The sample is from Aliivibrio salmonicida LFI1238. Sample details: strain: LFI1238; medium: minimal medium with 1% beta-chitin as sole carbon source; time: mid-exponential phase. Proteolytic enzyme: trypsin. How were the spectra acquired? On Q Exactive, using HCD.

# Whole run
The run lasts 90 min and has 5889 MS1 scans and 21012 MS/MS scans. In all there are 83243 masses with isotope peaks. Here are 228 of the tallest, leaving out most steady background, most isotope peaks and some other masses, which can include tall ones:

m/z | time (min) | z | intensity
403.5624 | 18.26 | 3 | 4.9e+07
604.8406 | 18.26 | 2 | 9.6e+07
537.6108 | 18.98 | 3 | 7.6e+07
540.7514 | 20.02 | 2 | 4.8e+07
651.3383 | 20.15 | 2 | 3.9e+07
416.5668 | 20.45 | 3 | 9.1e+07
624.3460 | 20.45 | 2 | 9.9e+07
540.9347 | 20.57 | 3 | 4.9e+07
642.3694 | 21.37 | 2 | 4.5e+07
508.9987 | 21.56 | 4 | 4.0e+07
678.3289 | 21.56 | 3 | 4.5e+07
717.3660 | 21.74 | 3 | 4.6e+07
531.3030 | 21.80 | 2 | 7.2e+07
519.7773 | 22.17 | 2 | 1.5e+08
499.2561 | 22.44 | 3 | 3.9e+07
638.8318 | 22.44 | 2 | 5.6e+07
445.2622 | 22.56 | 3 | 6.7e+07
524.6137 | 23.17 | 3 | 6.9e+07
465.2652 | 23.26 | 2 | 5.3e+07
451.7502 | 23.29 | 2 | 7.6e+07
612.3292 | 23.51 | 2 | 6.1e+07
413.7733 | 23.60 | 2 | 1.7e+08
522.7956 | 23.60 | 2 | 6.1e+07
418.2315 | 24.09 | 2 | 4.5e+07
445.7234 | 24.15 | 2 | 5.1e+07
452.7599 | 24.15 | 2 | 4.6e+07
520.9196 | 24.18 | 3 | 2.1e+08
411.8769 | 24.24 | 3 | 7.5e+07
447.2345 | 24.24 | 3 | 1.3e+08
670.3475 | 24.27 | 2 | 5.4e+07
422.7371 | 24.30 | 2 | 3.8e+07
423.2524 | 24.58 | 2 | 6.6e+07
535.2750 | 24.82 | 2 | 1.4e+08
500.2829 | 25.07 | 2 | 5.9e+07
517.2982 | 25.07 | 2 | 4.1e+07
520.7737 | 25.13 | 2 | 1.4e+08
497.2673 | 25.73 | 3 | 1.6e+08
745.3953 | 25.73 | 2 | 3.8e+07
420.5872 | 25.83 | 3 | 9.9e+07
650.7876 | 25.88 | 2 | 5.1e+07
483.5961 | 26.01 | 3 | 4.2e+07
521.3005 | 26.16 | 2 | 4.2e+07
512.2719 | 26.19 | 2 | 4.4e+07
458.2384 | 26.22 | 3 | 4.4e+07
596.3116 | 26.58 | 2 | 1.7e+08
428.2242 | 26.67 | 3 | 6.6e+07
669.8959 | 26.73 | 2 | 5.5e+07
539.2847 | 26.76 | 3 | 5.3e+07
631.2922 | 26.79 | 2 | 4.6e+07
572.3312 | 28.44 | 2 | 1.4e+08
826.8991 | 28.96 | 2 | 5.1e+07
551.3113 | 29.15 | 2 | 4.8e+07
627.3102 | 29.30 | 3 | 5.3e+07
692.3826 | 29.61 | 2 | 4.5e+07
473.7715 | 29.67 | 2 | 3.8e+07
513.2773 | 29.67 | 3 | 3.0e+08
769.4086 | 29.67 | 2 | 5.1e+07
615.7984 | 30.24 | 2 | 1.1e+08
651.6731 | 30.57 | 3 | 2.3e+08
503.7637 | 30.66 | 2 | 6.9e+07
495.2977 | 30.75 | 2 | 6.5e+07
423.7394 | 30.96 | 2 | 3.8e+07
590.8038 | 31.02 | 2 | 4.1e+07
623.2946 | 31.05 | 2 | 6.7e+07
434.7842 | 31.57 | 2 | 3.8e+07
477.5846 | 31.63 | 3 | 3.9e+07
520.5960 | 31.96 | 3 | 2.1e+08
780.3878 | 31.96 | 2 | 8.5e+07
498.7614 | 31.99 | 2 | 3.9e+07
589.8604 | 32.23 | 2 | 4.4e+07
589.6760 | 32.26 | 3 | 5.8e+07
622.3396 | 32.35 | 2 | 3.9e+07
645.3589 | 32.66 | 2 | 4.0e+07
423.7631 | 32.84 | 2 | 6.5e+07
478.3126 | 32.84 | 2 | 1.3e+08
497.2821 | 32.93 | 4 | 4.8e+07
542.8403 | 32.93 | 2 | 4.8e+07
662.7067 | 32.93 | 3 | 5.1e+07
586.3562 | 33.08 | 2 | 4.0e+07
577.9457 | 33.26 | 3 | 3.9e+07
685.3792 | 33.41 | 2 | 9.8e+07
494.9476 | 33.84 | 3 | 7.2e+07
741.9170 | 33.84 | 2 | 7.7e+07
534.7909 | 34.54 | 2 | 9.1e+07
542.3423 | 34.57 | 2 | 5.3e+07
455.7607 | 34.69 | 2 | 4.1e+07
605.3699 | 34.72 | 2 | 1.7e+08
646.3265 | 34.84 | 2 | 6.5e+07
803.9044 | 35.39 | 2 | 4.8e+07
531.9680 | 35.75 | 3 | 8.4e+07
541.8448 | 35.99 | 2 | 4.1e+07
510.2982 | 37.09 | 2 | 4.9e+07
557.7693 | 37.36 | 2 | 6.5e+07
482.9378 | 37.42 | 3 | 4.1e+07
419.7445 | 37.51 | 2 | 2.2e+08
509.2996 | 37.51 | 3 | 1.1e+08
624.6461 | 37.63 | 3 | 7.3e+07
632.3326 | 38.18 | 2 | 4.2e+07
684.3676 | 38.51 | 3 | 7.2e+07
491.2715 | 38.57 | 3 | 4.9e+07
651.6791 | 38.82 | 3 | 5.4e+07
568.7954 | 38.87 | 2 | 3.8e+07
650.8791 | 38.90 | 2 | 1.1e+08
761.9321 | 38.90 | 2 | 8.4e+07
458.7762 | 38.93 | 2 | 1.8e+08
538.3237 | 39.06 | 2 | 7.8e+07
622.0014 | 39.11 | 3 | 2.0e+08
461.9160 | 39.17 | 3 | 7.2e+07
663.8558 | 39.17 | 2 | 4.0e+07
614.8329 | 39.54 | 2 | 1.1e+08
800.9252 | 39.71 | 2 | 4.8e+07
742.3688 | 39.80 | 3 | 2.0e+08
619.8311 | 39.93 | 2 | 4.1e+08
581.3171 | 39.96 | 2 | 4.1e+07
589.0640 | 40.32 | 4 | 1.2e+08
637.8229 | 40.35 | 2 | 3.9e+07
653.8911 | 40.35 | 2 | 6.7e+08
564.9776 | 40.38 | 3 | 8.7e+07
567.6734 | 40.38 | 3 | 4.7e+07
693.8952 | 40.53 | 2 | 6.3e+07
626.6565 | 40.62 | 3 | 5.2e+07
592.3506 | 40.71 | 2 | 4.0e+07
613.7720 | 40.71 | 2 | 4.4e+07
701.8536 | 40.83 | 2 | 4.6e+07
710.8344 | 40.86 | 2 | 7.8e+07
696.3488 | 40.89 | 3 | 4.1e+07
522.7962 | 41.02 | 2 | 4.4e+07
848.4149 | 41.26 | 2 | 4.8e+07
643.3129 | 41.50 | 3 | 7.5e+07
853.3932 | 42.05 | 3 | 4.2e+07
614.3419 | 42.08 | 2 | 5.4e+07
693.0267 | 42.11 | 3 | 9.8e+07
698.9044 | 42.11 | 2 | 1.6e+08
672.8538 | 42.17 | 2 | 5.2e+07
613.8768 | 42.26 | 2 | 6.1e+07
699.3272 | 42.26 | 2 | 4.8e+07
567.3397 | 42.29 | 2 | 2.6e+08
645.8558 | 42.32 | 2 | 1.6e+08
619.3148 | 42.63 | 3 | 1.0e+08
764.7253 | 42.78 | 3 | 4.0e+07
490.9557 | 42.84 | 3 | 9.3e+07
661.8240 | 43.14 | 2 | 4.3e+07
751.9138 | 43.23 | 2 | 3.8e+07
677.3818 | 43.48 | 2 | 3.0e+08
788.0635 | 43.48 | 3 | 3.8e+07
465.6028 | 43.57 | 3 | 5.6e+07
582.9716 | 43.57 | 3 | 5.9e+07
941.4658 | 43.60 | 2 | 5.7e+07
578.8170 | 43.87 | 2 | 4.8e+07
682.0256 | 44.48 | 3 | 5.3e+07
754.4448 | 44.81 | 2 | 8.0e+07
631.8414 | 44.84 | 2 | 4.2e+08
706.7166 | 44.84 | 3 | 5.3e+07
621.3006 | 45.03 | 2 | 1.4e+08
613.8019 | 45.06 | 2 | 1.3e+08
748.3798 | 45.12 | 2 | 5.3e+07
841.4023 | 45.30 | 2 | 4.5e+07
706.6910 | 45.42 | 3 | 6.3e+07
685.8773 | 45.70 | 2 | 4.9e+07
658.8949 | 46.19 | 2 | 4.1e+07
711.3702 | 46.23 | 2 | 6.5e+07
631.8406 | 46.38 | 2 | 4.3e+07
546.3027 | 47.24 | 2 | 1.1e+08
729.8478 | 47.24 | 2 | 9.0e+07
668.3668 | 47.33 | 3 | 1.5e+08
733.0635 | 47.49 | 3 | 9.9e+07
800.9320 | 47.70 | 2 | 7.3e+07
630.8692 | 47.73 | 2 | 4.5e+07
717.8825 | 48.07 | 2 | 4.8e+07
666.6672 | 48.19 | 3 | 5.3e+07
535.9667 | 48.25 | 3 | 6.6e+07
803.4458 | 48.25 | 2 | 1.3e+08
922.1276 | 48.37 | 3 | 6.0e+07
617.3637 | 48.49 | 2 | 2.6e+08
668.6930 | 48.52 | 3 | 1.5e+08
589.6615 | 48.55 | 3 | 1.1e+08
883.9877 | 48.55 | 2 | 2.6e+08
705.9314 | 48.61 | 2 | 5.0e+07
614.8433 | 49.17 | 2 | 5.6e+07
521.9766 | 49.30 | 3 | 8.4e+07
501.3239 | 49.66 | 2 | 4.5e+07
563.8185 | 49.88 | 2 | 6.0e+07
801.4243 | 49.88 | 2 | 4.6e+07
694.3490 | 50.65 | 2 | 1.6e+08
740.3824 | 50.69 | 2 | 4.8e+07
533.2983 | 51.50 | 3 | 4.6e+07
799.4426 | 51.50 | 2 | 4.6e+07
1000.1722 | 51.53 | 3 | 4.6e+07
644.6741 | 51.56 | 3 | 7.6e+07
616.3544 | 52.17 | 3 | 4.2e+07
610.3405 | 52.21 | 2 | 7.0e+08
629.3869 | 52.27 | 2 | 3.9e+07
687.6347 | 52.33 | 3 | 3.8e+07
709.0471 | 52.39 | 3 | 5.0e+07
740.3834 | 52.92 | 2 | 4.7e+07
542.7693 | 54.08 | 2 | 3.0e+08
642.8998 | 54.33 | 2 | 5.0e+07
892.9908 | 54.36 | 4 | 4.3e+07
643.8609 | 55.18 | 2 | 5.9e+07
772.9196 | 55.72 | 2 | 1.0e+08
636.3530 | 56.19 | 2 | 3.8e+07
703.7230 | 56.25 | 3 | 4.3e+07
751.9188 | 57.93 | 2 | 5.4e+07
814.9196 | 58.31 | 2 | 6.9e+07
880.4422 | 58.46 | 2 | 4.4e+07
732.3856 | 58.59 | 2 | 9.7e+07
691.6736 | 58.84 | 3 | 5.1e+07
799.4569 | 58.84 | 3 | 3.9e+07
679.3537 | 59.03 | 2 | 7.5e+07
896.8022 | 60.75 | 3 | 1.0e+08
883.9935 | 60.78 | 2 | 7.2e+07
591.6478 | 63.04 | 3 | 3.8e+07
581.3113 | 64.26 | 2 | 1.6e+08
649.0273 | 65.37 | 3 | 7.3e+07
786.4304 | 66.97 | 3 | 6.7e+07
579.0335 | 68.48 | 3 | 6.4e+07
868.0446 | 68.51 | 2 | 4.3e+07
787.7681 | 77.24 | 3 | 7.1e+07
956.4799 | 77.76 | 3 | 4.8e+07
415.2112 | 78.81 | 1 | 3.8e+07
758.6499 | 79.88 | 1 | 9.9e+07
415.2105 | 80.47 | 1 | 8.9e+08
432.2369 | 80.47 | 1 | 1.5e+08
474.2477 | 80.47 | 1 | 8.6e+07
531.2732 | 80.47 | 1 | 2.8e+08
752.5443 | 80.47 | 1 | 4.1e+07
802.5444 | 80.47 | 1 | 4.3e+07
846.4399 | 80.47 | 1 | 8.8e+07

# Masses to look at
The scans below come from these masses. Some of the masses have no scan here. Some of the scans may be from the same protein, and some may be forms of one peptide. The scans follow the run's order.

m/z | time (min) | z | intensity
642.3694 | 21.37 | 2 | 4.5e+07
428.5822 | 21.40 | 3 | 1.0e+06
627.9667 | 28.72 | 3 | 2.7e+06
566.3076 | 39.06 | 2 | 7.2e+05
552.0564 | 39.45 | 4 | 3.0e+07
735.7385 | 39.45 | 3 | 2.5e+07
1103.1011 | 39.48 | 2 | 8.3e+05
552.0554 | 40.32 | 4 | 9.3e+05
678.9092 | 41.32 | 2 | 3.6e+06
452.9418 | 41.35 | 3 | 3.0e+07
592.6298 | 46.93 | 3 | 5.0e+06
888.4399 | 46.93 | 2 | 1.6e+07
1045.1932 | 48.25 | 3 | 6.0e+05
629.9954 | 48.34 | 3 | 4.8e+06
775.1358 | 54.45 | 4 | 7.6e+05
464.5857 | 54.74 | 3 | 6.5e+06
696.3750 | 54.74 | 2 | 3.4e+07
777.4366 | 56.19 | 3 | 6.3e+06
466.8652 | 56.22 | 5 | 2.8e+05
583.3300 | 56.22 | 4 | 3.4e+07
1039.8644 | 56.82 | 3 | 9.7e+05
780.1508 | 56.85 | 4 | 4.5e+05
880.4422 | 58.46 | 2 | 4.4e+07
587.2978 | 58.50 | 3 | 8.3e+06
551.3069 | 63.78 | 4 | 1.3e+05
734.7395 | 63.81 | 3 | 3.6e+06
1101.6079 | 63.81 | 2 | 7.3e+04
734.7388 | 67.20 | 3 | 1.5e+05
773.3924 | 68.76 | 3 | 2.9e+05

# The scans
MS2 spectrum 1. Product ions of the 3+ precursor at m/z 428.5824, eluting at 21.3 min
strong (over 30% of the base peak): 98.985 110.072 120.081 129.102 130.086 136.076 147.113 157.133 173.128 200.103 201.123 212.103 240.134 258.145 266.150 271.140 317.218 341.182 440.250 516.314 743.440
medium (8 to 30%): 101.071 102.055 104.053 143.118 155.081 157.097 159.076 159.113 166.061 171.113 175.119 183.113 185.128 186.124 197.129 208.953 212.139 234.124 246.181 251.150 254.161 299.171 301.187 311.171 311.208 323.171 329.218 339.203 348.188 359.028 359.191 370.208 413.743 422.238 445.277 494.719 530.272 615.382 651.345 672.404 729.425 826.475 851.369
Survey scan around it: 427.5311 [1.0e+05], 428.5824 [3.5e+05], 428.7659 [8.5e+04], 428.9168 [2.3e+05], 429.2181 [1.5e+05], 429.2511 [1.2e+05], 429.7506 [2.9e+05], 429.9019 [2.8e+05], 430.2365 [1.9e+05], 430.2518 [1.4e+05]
ID: VGTVTPNVAQAVK
ID confidence: 99%
What each peak is:
147.113,y1
246.181,y2
317.218,y3
159.113,y3²⁺
445.277,y4
516.314,y5
615.382,y6
729.425,y7
826.475,y8
413.743,y8²⁺
157.097,b2
258.145,b3
130.086,y1-NH3
240.134,b3-H2O
339.203,b4-H2O
440.250,b5-H2O
651.345,b7-H2O
129.102,a2
271.140,AQA internal
299.171,VAQ internal
311.171,PNV internal
359.191,GTVT internal
370.208,VAQA internal
101.071,immonium Q

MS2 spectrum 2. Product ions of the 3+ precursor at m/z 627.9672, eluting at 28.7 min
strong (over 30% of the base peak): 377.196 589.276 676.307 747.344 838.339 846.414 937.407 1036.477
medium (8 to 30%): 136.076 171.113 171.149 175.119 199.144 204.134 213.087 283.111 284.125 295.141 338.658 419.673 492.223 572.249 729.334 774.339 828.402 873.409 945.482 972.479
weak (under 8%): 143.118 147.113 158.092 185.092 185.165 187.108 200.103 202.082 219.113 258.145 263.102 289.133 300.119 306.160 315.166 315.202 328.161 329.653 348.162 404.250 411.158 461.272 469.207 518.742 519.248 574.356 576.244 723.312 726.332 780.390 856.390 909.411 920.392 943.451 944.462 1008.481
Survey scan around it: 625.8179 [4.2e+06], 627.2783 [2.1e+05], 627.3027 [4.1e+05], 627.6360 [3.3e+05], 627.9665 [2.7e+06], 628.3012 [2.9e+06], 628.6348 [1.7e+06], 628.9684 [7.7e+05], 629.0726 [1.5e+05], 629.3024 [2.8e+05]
ID: KGEM(ox)NFDVVVASPDAMR
ID confidence: 99%
What each peak is:
175.119,y1
306.160,y2
377.196,y3
492.223,y4
589.276,y5
295.141,y5²⁺
676.307,y6
338.658,y6²⁺
747.344,y7
846.414,y8
945.482,y9
315.166,b3
576.244,b5
723.312,b6
838.339,b7
419.673,b7²⁺
937.407,b8
469.207,b8²⁺
1036.477,b9
518.742,b9²⁺
158.092,y1-NH3
289.133,y2-NH3
572.249,y5-NH3
329.653,y6-H2O²⁺
729.334,y7-H2O
828.402,y8-H2O
774.339,b7-CH4SO
411.158,b7-NH3²⁺
873.409,b8-CH4SO
972.479,b9-CH4SO
909.411,a8
1008.481,a9
143.118,VA-CO internal
171.113,VA internal
171.149,VV-CO internal
185.092,SP internal
199.144,VV internal
213.087,PD internal
258.145,VAS internal
263.102,FD internal
284.125,PDA internal
300.119,SPD internal
519.248,b9²⁺ M+1

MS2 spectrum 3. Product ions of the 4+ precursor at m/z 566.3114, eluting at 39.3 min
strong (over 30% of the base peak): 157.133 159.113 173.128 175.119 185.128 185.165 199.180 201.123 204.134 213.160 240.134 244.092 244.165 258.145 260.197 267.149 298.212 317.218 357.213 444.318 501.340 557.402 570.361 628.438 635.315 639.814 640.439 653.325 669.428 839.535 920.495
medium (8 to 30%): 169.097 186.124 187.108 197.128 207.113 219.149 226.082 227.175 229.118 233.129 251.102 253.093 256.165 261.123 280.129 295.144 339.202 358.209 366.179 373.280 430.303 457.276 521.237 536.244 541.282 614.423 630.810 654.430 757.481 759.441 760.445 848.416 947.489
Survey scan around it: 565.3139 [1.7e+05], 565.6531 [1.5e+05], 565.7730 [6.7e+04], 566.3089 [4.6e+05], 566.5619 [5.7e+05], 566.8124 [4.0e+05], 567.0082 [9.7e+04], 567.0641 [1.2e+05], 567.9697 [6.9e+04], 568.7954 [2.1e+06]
ID: EKVEVTK(cam)DYEINEAIALLK
ID confidence: 50%
Other contenders: EKVEVTKDYE(cam)INEAIALLK (prob. 10%); EKVE(cam)VTKDYEINEAIALLK (prob. 5%); EKVEVTKD(cam)YEINEAIALLK (prob. 5%)
What each peak is under the best match:
260.197,y2
373.280,y3
444.318,y4
557.402,y5
628.438,y6
757.481,y7
258.145,b2
357.213,b3
639.814,b10²⁺
240.134,b2-H2O
339.202,b3-H2O
630.810,b10-H2O²⁺
256.165,AIA internal
298.212,IAL internal

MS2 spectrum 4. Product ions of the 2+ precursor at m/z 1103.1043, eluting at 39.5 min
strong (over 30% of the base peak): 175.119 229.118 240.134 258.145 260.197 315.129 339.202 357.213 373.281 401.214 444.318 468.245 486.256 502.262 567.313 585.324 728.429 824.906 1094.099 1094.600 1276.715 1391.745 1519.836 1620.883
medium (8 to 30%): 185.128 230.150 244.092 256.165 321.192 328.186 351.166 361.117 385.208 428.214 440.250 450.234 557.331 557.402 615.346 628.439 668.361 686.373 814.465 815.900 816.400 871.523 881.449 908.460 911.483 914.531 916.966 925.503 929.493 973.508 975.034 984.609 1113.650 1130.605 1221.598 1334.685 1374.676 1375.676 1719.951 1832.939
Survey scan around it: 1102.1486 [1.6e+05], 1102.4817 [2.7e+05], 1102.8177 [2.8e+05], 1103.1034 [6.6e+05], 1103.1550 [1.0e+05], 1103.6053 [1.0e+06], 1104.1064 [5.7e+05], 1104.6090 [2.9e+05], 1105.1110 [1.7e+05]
ID: EKVEVTKDYEINEAIALLK
ID confidence: 99%
What each peak is:
260.197,y2
373.281,y3
444.318,y4
557.402,y5
628.439,y6
871.523,y8
984.609,y9
1113.650,y10
557.331,y10²⁺
1276.715,y11
1391.745,y12
1519.836,y13
1620.883,y14
1719.951,y15
258.145,b2
357.213,b3
486.256,b4
585.324,b5
686.373,b6
814.465,b7
929.493,b8
1221.598,b10
1334.685,b11
824.906,b14²⁺
881.449,b15²⁺
1832.939,b16
916.966,b16²⁺
973.508,b17²⁺
240.134,b2-H2O
339.202,b3-H2O
468.245,b4-H2O
567.313,b5-H2O
668.361,b6-H2O
911.483,b8-H2O
815.900,b14-H2O²⁺
816.400,b14-NH3²⁺
908.460,b16-NH3²⁺
230.150,a2
1094.099,precursor-H2O²⁺
1094.600,precursor-NH3²⁺
185.128,AI internal
229.118,VE internal
244.092,NE internal
256.165,AIA internal
315.129,NEA internal
328.186,VEV internal
385.208,EAIA internal
428.214,INEA internal
Likely also present: M(ox)RGETSEC(cam)M(ox)LLC(cam)AETEDESESVLLTPER, 3+, precursor 1102.15. Ions: y1 175.119, y3 401.214, y4 502.262, y5 615.346, y6 728.429, y8 914.531, y10 1130.605, y12 1374.676

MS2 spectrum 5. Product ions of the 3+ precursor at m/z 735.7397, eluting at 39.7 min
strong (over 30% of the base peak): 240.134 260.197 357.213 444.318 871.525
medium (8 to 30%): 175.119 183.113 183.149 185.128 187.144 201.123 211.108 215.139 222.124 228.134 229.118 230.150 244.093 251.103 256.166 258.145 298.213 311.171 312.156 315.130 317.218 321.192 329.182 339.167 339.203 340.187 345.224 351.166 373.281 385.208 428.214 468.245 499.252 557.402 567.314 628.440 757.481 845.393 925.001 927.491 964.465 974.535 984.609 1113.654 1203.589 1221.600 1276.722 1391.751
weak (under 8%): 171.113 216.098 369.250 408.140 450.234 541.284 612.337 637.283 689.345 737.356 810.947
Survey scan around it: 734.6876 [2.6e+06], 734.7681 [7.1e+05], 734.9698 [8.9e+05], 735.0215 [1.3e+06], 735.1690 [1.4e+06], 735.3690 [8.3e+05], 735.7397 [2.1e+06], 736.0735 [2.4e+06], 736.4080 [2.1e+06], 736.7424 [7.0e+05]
The same neutral mass as scan 4, at another charge and at about the same time. Shared peaks include that scan's y4, y5, y6, y8, y9, y10, y11 and y12.
ID: EKVEVTKDYEINEAIALLK
ID confidence: 99%
What each peak is:
260.197,y2
373.281,y3
187.144,y3²⁺
444.318,y4
557.402,y5
628.440,y6
757.481,y7
871.525,y8
984.609,y9
1113.654,y10
1276.722,y11
1391.751,y12
810.947,y14²⁺
925.001,y16²⁺
974.535,y17²⁺
258.145,b2
357.213,b3
1221.600,b10
240.134,b2-H2O
339.203,b3-H2O
340.187,b3-NH3
468.245,b4-H2O
567.314,b5-H2O
1203.589,b10-H2O
230.150,a2
183.113,VT-H2O internal
185.128,AI internal
201.123,VT internal
211.108,VE-H2O internal
216.098,NE-CO internal
228.134,IN internal
229.118,VE internal
244.093,NE internal
256.166,AIA internal
298.213,IAL internal
315.130,NEA internal
369.250,AIAL internal
385.208,EAIA internal
408.140,DYE internal
428.214,INEA internal

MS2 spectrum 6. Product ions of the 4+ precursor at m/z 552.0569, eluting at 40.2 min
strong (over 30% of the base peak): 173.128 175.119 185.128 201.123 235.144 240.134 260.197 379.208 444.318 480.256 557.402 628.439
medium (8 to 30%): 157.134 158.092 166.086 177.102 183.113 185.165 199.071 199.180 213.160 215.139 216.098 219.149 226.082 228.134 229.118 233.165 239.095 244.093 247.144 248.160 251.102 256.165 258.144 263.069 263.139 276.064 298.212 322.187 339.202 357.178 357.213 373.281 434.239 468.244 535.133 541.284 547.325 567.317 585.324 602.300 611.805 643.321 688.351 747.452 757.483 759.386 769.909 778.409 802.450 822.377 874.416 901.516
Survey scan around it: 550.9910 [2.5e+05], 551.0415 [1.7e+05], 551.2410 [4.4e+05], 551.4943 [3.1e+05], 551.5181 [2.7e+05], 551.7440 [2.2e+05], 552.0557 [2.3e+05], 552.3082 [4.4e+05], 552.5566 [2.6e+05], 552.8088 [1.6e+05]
Same neutral mass as scan 5, in a different charge state. Shared peaks include scan 5's b2, b3, y2, y3, y4, y5, y6 and y7.
ID: EKVEVTKDYEINEAIALLK
ID confidence: 99%
What each peak is:
260.197,y2
373.281,y3
444.318,y4
557.402,y5
628.439,y6
757.483,y7
258.144,b2
357.213,b3
585.324,b5
240.134,b2-H2O
339.202,b3-H2O
468.244,b4-H2O
567.317,b5-H2O
602.300,b10-H2O²⁺
256.165,AIA internal
298.212,IAL internal
357.178,EIN internal

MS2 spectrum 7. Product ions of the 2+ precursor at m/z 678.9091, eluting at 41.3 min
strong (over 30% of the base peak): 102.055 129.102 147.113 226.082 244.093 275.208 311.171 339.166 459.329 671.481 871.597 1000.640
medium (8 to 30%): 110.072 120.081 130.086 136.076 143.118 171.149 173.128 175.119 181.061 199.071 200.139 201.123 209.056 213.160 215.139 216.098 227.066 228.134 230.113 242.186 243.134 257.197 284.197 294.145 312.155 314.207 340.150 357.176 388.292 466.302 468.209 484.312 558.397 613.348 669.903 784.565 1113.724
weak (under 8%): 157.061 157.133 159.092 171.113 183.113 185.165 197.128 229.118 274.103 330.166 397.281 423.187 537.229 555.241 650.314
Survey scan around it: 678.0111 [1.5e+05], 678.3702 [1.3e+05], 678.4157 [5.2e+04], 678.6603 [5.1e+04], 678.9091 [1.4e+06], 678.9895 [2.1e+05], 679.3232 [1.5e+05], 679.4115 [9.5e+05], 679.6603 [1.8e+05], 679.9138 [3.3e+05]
ID: ENLESLLVALKK
ID confidence: 99%
What each peak is:
147.113,y1
275.208,y2
388.292,y3
459.329,y4
558.397,y5
671.481,y6
784.565,y7
871.597,y8
1000.640,y9
1113.724,y10
244.093,b2
357.176,b3
129.102,y1-H2O
130.086,y1-NH3
257.197,y2-H2O
226.082,b2-H2O
227.066,b2-NH3
339.166,b3-H2O
340.150,b3-NH3
468.209,b4-H2O
555.241,b5-H2O
102.055,a1
216.098,a2
669.903,precursor-H2O²⁺
143.118,VA-CO internal
171.113,VA internal
173.128,SL-CO internal
183.113,SL-H2O internal
185.165,LV-CO internal
200.139,NL-CO internal
201.123,SL internal
213.160,LV internal
215.139,LE-CO internal
228.134,NL internal
242.186,LK internal
243.134,LE internal
284.197,LVA internal
312.155,LES-H2O internal
314.207,SLL internal
330.166,LES internal
397.281,LLVA internal

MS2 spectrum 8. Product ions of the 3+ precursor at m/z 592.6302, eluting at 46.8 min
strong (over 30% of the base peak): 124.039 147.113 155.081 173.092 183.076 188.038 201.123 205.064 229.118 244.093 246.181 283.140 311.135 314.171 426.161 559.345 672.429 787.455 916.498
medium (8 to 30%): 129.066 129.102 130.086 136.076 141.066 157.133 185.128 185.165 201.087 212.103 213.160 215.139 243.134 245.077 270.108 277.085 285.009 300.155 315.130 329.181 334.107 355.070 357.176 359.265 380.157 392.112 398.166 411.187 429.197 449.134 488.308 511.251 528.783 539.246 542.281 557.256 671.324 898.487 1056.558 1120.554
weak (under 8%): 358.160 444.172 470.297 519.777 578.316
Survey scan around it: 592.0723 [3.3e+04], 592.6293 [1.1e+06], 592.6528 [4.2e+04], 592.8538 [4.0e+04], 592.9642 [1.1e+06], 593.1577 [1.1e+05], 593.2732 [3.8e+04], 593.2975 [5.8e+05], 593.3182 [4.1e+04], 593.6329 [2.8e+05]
ID: EAGADLVGM(ox)EDLAELVK
ID confidence: 99%
What each peak is:
147.113,y1
246.181,y2
359.265,y3
488.308,y4
559.345,y5
672.429,y6
787.455,y7
916.498,y8
1120.554,y10
201.087,b2
444.172,b5
557.256,b6
129.102,y1-H2O
130.086,y1-NH3
470.297,y4-H2O
898.487,y8-H2O
1056.558,y10-CH4SO
183.076,b2-H2O
311.135,b4-H2O
426.161,b5-H2O
539.246,b6-H2O
173.092,a2
129.066,AG internal
157.133,LA-CO internal
185.128,LA internal
185.165,LV-CO internal
201.123,DL-CO internal
205.064,GM(ox) internal
213.160,LV internal
215.139,EL-CO internal
229.118,DL internal
243.134,EL internal
244.093,GAD internal
245.077,ED internal
277.085,M(ox)E internal
300.155,ADL internal
314.171,LAE internal
315.130,AGAD internal
334.107,GM(ox)E internal
357.176,GADL internal
358.160,EDL internal
392.112,M(ox)ED internal
429.197,EDLA internal
449.134,GM(ox)ED internal

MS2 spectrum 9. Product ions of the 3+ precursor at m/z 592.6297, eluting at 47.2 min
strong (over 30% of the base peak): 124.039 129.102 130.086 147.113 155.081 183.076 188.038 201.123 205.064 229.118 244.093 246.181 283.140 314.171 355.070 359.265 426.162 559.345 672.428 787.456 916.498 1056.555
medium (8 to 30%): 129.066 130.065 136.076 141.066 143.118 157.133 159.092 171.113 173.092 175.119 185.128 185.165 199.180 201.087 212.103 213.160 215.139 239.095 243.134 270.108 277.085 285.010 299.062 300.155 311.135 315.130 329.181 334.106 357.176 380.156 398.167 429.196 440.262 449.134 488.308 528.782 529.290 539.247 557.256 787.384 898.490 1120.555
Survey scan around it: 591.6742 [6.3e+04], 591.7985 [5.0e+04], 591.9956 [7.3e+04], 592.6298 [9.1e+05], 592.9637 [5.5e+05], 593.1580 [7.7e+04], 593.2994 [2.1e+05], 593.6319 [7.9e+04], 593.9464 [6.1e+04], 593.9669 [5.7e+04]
Same precursor as scan 8 and at about the same time. The peaks in common include scan 8's y2, y3, y4, y5, y6, y7, y8 and y10.
ID: EAGADLVGM(ox)EDLAELVK
ID confidence: 99%
What each peak is:
147.113,y1
246.181,y2
359.265,y3
488.308,y4
559.345,y5
672.428,y6
787.456,y7
916.498,y8
1120.555,y10
201.087,b2
557.256,b6
129.102,y1-H2O
130.086,y1-NH3
898.490,y8-H2O
1056.555,y10-CH4SO
183.076,b2-H2O
311.135,b4-H2O
426.162,b5-H2O
539.247,b6-H2O
173.092,a2
129.066,AG internal
157.133,LA-CO internal
185.128,LA internal
185.165,LV-CO internal
201.123,DL-CO internal
205.064,GM(ox) internal
213.160,LV internal
215.139,EL-CO internal
229.118,DL internal
243.134,EL internal
244.093,GAD internal
277.085,M(ox)E internal
300.155,ADL internal
314.171,LAE internal
315.130,AGAD internal
334.106,GM(ox)E internal
357.176,GADL internal
429.196,EDLA internal
449.134,GM(ox)ED internal

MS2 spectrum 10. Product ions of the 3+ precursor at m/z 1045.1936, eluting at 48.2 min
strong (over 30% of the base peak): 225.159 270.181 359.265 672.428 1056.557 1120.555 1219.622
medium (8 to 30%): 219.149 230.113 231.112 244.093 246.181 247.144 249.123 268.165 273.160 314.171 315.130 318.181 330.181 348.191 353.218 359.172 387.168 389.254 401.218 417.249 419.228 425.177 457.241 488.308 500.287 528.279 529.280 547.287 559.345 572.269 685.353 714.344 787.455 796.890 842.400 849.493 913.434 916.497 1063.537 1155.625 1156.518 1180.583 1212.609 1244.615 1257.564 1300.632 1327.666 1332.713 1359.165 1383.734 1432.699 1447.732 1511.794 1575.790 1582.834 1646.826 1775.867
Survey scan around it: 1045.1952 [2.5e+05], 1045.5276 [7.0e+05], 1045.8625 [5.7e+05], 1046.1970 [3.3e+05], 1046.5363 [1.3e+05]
Relative to scan 8, the neutral mass is about 1357.69 Da heavier. Shared peaks include that scan's y2, y3, y4, y5, y6, y7, y8 and y10.
ID: VAVFTQGANAEAAKEAGADLVGM(ox)EDLAELVK
ID confidence: 99%
What each peak is:
246.181,y2
359.265,y3
488.308,y4
559.345,y5
672.428,y6
787.455,y7
916.497,y8
1063.537,y9
1120.555,y10
1219.622,y11
1332.713,y12
1447.732,y13
1575.790,y15
1646.826,y16
1775.867,y17
1180.583,y23²⁺
1244.615,y25²⁺
1359.165,y27²⁺
1432.699,y28²⁺
270.181,b3
417.249,b4
1056.557,y10-CH4SO
1155.625,y11-CH4SO
1383.734,y13-CH4SO
1511.794,y15-CH4SO
1582.834,y16-CH4SO
500.287,b5-H2O
1212.609,b13-H2O
389.254,a4
219.149,VF-CO internal
230.113,TQ internal
231.112,FT-H2O internal
244.093,GAD internal
247.144,VF internal
249.123,FT internal
314.171,LAE internal
315.130,NAE internal
318.181,AVF internal
330.181,VFT-H2O internal
348.191,VFT internal
419.228,AVFT internal

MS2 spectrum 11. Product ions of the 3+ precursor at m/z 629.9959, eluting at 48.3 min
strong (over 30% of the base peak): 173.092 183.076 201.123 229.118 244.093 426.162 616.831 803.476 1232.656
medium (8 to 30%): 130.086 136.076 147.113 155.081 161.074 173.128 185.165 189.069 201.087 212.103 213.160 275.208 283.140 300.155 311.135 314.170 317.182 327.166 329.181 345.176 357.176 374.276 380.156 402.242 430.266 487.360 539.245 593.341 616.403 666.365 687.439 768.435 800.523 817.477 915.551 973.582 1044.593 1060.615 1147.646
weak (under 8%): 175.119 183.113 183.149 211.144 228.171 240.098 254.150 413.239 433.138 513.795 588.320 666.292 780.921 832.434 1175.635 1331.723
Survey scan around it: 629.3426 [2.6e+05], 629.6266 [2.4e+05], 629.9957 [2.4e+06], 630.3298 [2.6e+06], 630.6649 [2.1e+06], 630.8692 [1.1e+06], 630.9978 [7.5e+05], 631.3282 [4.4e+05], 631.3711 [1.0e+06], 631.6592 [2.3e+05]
Relative to scan 8, the neutral mass is about 112.10 Da heavier. Shared peaks include scan 8's b2 and y1. Moved by the same mass: scan 8's y10 to 1232.656 (y11 here).
ID: EAGADLVGMEDLAELVKK
ID confidence: 99%
What each peak is:
147.113,y1
275.208,y2
374.276,y3
487.360,y4
616.403,y5
687.439,y6
800.523,y7
915.551,y8
1044.593,y9
1175.635,y10
588.320,y10²⁺
1232.656,y11
616.831,y11²⁺
1331.723,y12
666.365,y12²⁺
201.087,b2
130.086,y1-NH3
513.795,y9-H2O²⁺
183.076,b2-H2O
240.098,b3-H2O
311.135,b4-H2O
426.162,b5-H2O
539.245,b6-H2O
173.092,a2
161.074,GM-CO internal
185.165,LV-CO internal
189.069,GM internal
213.160,LV internal
228.171,VK internal
229.118,DL internal
244.093,GAD internal
300.155,ADL internal
314.170,LAE internal
357.176,GADL internal
413.239,AELV internal
433.138,GMED internal
Likely also present: LSSGLPIFALSR, 2+, precursor 630.87. Ions: y1 175.119, b2 201.123, b4 345.176, y5 593.341, y7 803.476, y9 973.582, y10 1060.615, y11 1147.646

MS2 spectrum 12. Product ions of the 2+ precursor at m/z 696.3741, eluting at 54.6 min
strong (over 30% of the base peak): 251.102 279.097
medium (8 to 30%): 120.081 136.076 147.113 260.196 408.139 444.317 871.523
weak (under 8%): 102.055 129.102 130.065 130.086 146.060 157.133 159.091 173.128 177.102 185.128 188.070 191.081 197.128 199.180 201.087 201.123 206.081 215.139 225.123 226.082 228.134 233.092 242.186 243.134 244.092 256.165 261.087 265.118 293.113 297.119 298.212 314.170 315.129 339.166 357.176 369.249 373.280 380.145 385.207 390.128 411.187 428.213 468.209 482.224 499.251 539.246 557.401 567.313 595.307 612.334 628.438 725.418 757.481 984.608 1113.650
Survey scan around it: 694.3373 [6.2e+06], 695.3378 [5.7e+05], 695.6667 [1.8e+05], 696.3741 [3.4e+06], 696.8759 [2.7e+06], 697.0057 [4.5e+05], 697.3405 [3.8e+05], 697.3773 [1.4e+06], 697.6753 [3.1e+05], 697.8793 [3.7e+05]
Against scan 4, this peptide measures about 813.46 Da lighter. The peaks in common include scan 4's y2, y3, y4, y5, y6, y8, y9 and y10. Moved by the same mass: scan 4's b10 to 408.139 (b3 here).
ID: DYEINEAIALLK
ID confidence: 99%
What each peak is:
147.113,y1
260.196,y2
373.280,y3
444.317,y4
557.401,y5
628.438,y6
757.481,y7
871.523,y8
984.608,y9
1113.650,y10
279.097,b2
408.139,b3
129.102,y1-H2O
130.086,y1-NH3
242.186,y2-H2O
261.087,b2-H2O
390.128,b3-H2O
251.102,a2
380.145,a3
157.133,AI-CO internal
185.128,AI internal
201.087,EA internal
215.139,EI-CO internal
225.123,EI-H2O internal
226.082,NE-H2O internal
228.134,IN internal
243.134,EI internal
244.092,NE internal
256.165,AIA internal
265.118,YE-CO internal
293.113,YE internal
297.119,NEA-H2O internal
298.212,IAL internal
314.170,EAI internal
315.129,NEA internal
339.166,EIN-H2O internal
357.176,EIN internal
369.249,AIAL internal
385.207,EAIA internal
428.213,INEA internal
102.055,immonium E
136.076,immonium Y

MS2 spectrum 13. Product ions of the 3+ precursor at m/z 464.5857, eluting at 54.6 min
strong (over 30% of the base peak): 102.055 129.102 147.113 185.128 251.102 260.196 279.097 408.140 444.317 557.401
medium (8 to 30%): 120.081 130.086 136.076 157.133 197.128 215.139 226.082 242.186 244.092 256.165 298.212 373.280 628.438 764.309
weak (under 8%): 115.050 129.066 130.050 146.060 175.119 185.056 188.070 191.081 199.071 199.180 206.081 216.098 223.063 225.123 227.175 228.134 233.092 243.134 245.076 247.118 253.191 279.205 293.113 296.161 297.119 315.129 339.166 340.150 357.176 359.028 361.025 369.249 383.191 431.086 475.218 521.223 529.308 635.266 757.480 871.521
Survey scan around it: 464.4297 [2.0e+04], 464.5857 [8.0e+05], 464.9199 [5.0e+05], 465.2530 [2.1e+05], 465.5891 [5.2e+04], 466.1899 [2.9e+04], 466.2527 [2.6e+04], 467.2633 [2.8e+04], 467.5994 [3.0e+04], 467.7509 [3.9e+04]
The same neutral mass as scan 12, in a different charge state and at about the same time. Shared peaks include scan 12's y1, y2, y3, y4, y5, y6, y7 and y8.
ID: DYEINEAIALLK
ID confidence: 99%
What each peak is:
147.113,y1
260.196,y2
373.280,y3
444.317,y4
557.401,y5
279.205,y5²⁺
628.438,y6
757.480,y7
871.521,y8
279.097,b2
408.140,b3
521.223,b4
635.266,b5
764.309,b6
129.102,y1-H2O
130.086,y1-NH3
242.186,y2-H2O
251.102,a2
157.133,AI-CO internal
185.128,AI internal
199.180,LL-CO internal
215.139,EI-CO internal
216.098,NE-CO internal
225.123,EI-H2O internal
226.082,NE-H2O internal
227.175,LL internal
228.134,IN internal
243.134,EI internal
244.092,NE internal
256.165,AIA internal
293.113,YE internal
297.119,NEA-H2O internal
298.212,IAL internal
315.129,NEA internal
339.166,EIN-H2O internal
357.176,EIN internal
369.249,AIAL internal
102.055,immonium E
136.076,immonium Y

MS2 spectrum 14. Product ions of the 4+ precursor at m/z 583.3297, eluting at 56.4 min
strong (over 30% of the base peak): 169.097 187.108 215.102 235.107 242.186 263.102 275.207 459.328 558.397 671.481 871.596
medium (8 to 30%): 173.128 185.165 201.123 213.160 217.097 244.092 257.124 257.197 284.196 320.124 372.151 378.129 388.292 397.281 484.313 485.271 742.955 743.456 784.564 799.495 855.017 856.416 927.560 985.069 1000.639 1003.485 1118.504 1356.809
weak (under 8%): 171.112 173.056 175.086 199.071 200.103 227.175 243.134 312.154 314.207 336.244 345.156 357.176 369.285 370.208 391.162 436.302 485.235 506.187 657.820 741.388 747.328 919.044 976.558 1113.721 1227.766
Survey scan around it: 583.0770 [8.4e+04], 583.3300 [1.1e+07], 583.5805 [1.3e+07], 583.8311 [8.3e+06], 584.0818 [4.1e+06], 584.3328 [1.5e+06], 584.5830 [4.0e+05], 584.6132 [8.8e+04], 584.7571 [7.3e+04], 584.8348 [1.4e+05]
Compared with scan 7, this peptide measures about 973.49 Da heavier. Shared peaks include that scan's y3, y4, y5, y6, y7, y8, y9 and y10.
ID: VDFDGAQLKENLESLLVALKK
ID confidence: 99%
What each peak is:
275.207,y2
388.292,y3
459.328,y4
558.397,y5
671.481,y6
336.244,y6²⁺
784.564,y7
871.596,y8
436.302,y8²⁺
1000.639,y9
1113.721,y10
1227.766,y11
1356.809,y12
742.955,y13²⁺
799.495,y14²⁺
927.560,y17²⁺
985.069,y18²⁺
215.102,b2
257.197,y2-H2O
855.017,y15-NH3²⁺
919.044,y17-NH3²⁺
976.558,y18-NH3²⁺
187.108,a2
171.112,VA internal
173.056,DG internal
173.128,SL-CO internal
185.165,LV-CO internal
200.103,AQ internal
201.123,SL internal
213.160,LV internal
227.175,LL internal
235.107,DF-CO internal
242.186,LK internal
243.134,LE internal
244.092,EN internal
257.124,GAQ internal
263.102,DF internal
284.196,LVA internal
314.207,SLL internal
320.124,FDG internal
357.176,ENL internal
370.208,GAQL internal
372.151,DGAQ internal
378.129,DFD internal
391.162,FDGA internal
397.281,LLVA internal
485.271,LKEN internal
743.456,y13²⁺ M+1

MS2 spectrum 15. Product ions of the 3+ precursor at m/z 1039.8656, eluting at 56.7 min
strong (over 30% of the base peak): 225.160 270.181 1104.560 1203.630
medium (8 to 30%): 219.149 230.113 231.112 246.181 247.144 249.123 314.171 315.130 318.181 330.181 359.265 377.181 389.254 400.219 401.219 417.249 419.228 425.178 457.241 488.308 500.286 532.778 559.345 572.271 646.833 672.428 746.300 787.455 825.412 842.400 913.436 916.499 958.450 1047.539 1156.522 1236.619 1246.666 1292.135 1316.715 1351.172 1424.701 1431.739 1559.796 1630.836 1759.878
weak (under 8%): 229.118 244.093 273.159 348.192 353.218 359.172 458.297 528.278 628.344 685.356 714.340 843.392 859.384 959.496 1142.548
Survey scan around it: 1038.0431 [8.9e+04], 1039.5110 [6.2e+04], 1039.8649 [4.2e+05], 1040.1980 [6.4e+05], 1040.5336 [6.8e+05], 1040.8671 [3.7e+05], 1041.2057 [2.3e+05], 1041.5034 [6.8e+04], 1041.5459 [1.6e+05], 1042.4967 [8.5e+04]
Relative to scan 10, this peptide measures about 15.98 Da lighter. Shared peaks include that scan's b4, y2, y3, y4, y5, y6, y7 and y8. Shifted by that mass: that scan's y9 to 1047.539, y10 to 1104.560, y11 to 1203.630, y12 to 1316.715, y13 to 1431.739.
ID: VAVFTQGANAEAAKEAGADLVGMEDLAELVK
ID confidence: 99%
What each peak is:
246.181,y2
359.265,y3
488.308,y4
559.345,y5
672.428,y6
787.455,y7
916.499,y8
1047.539,y9
1104.560,y10
1203.630,y11
1316.715,y12
1431.739,y13
1559.796,y15
1630.836,y16
1759.878,y17
1236.619,y25²⁺
1351.172,y27²⁺
1424.701,y28²⁺
270.181,b3
417.249,b4
959.496,b10
1292.135,y26-NH3²⁺
500.286,b5-H2O
628.344,b6-H2O
1142.548,b12-NH3
389.254,a4
219.149,VF-CO internal
229.118,DL internal
230.113,TQ internal
231.112,FT-H2O internal
244.093,GAD internal
247.144,VF internal
249.123,FT internal
314.171,LAE internal
315.130,NAE internal
318.181,AVF internal
330.181,VFT-H2O internal
348.192,VFT internal
359.172,FTQ-H2O internal
377.181,FTQ internal
400.219,EAAK internal
401.219,LVGM internal
419.228,AVFT internal

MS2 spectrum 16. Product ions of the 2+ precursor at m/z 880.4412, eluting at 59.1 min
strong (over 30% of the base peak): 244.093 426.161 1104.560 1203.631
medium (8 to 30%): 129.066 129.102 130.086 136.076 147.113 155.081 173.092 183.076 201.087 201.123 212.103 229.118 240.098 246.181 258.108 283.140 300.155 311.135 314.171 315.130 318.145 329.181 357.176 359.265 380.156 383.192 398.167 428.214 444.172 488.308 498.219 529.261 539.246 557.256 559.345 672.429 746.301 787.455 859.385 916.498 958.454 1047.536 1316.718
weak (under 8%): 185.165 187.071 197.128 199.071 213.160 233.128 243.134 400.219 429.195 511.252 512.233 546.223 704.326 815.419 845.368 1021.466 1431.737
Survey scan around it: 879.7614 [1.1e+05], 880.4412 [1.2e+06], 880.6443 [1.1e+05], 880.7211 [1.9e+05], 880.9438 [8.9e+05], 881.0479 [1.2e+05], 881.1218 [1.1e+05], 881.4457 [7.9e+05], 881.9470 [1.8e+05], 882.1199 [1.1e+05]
Against scan 9, the neutral mass is about 16.00 Da lighter. Recurring here: scan 9's y1, y2, y3, y4, y5, y6, y7 and y8. Moved by the same mass: scan 9's y10 to 1104.560.
ID: EAGADLVGMEDLAELVK
ID confidence: 99%
What each peak is:
147.113,y1
246.181,y2
359.265,y3
488.308,y4
559.345,y5
672.429,y6
787.455,y7
916.498,y8
1047.536,y9
1104.560,y10
1203.631,y11
1316.718,y12
1431.737,y13
201.087,b2
258.108,b3
444.172,b5
557.256,b6
129.102,y1-H2O
130.086,y1-NH3
183.076,b2-H2O
240.098,b3-H2O
311.135,b4-H2O
426.161,b5-H2O
539.246,b6-H2O
173.092,a2
529.261,a6
129.066,AG internal
185.165,LV-CO internal
187.071,AD internal
201.123,DL-CO internal
213.160,LV internal
229.118,DL internal
243.134,EL internal
244.093,GAD internal
300.155,ADL internal
314.171,LAE internal
315.130,AGAD internal
357.176,GADL internal
429.195,EDLA internal

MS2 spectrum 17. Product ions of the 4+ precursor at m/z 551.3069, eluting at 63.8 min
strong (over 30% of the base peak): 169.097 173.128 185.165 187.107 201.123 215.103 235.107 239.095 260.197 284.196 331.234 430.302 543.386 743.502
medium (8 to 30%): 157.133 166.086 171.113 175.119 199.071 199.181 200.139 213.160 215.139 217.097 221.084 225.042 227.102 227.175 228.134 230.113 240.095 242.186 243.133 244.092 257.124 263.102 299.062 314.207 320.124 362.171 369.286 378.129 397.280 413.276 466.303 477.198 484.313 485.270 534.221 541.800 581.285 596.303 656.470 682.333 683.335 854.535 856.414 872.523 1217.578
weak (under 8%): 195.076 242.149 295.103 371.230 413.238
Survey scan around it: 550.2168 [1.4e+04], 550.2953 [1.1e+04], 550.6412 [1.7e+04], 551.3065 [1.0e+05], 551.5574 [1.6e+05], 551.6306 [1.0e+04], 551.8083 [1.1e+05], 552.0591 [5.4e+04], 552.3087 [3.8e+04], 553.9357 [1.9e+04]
Relative to scan 14, this peptide measures about 128.09 Da lighter. Shared peaks include that scan's b2. Moved by the same mass: scan 14's y3 to 260.197 (y2 here), y4 to 331.234 (y3 here), y5 to 430.302 (y4 here), y6 to 543.386 (y5 here), y7 to 656.470 (y6 here).
ID: VDFDGAQLKENLESLLVALK
ID confidence: 99%
What each peak is:
260.197,y2
331.234,y3
430.302,y4
543.386,y5
656.470,y6
743.502,y7
215.103,b2
362.171,b3
477.198,b4
534.221,b5
1217.578,b11
242.186,y2-H2O
314.207,y3-NH3
413.276,y4-NH3
854.535,y8-H2O
484.313,y9-H2O²⁺
187.107,a2
171.113,VA internal
173.128,SL-CO internal
185.165,LV-CO internal
199.181,LL-CO internal
200.139,NL-CO internal
201.123,SL internal
213.160,LV internal
215.139,LE-CO internal
227.175,LL internal
228.134,NL internal
235.107,DF-CO internal
242.149,QL internal
243.133,LE internal
244.092,EN internal
257.124,GAQ internal
263.102,DF internal
284.196,LVA internal
320.124,FDG internal
371.230,LKE internal
378.129,DFD internal
397.280,LLVA internal
485.270,LKEN internal

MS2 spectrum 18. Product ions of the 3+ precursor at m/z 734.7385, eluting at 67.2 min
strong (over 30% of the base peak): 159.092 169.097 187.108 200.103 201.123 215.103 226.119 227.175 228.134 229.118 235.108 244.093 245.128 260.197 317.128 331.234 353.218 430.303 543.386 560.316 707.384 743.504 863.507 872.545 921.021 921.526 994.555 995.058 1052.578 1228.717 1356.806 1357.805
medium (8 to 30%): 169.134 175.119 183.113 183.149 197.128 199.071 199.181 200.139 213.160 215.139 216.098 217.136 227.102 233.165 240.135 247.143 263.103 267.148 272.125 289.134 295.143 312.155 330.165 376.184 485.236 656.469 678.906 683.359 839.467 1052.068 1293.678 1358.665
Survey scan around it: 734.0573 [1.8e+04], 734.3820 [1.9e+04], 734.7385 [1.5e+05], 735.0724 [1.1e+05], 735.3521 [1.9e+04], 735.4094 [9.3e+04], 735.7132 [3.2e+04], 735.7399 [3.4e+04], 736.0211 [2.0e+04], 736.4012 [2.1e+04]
Same neutral mass as scan 17, in a different charge state, but 3 min later. The peaks in common include scan 17's b2, y2, y3, y4, y5, y6 and y7.
ID: VDFDGAQLKENLESLLVALK
ID confidence: 99%
What each peak is:
260.197,y2
331.234,y3
430.303,y4
543.386,y5
656.469,y6
743.504,y7
872.545,y8
1228.717,y11
1356.806,y12
678.906,y12²⁺
863.507,y16²⁺
921.021,y17²⁺
994.555,y18²⁺
1052.068,y19²⁺
215.103,b2
187.108,a2
244.093,DGA internal
312.155,LES-H2O internal
330.165,LES internal
921.526,y17²⁺ M+1
995.058,y18²⁺ M+1
1357.805,y12 M+1

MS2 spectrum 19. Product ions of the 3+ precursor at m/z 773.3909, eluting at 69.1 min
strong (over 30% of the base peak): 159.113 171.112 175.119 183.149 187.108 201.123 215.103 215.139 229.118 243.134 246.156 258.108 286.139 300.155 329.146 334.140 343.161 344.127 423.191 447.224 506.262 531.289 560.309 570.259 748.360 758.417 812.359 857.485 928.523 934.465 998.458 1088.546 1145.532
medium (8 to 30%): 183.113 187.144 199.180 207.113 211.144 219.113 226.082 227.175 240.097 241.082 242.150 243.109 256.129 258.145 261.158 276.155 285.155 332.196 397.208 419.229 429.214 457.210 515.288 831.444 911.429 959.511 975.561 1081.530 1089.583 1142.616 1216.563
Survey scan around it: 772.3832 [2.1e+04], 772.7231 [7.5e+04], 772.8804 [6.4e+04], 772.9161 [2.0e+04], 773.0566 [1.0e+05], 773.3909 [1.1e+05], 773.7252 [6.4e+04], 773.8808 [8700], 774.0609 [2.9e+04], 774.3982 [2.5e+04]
ID: ELATANFNESVDVAVNLGIDAR
ID confidence: 90%
What each peak is:
175.119,y1
246.156,y2
531.289,y5
758.417,y7
857.485,y8
928.523,y9
1142.616,y11
243.134,b2
397.208,b4-H2O
215.139,a2
285.155,AVN internal
286.139,DVA internal
300.155,IDA internal

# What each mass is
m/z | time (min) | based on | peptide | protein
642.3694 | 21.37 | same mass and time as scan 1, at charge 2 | VGTVTPNVAQAVK | rplA
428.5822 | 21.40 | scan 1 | VGTVTPNVAQAVK | rplA
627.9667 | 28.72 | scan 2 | KGEM(ox)NFDVVVASPDAMR | rplA
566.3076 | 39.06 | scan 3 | EKVEVTK(cam)DYEINEAIALLK (uncertain) | rplA, if the peptide is right
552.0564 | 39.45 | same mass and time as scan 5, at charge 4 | EKVEVTKDYEINEAIALLK | rplA
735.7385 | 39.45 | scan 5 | EKVEVTKDYEINEAIALLK | rplA
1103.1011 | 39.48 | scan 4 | EKVEVTKDYEINEAIALLK | rplA
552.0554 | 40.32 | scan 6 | EKVEVTKDYEINEAIALLK | rplA
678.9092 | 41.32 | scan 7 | ENLESLLVALKK | rplA
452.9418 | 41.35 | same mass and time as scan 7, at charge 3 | ENLESLLVALKK | rplA
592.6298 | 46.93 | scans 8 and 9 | EAGADLVGM(ox)EDLAELVK | rplA
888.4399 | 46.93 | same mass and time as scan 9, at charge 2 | EAGADLVGM(ox)EDLAELVK | rplA
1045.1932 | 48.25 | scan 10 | VAVFTQGANAEAAKEAGADLVGM(ox)EDLAELVK | rplA
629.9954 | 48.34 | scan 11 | EAGADLVGMEDLAELVKK | rplA
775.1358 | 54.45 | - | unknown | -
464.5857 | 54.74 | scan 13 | DYEINEAIALLK | rplA
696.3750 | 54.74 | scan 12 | DYEINEAIALLK | rplA
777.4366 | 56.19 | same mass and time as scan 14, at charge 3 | VDFDGAQLKENLESLLVALKK | rplA
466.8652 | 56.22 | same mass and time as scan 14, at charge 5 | VDFDGAQLKENLESLLVALKK | rplA
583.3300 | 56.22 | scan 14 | VDFDGAQLKENLESLLVALKK | rplA
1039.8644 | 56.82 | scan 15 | VAVFTQGANAEAAKEAGADLVGMEDLAELVK | rplA
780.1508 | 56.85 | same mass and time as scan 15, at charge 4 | VAVFTQGANAEAAKEAGADLVGMEDLAELVK | rplA
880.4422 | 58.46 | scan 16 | EAGADLVGMEDLAELVK | rplA
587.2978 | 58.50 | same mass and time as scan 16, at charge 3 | EAGADLVGMEDLAELVK | rplA
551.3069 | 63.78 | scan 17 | VDFDGAQLKENLESLLVALK | rplA
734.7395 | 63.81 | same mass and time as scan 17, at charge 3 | VDFDGAQLKENLESLLVALK | rplA
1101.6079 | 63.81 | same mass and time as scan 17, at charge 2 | VDFDGAQLKENLESLLVALK | rplA
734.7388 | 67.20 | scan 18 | VDFDGAQLKENLESLLVALK | rplA
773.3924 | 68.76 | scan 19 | ELATANFNESVDVAVNLGIDAR | rplA

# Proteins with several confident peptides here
- Scans 1, 2, 4, 5, 6, 7, 8, 9, 10, 11, 12, 13, 14, 15, 16, 17, 18 and 19: 11 peptides of Large ribosomal subunit protein uL1 (rplA, B6ENR6). These scans cover residues 13-53, 75-122, 142-154 and 178-198 of its 234 residues. Scan 3 may belong here too.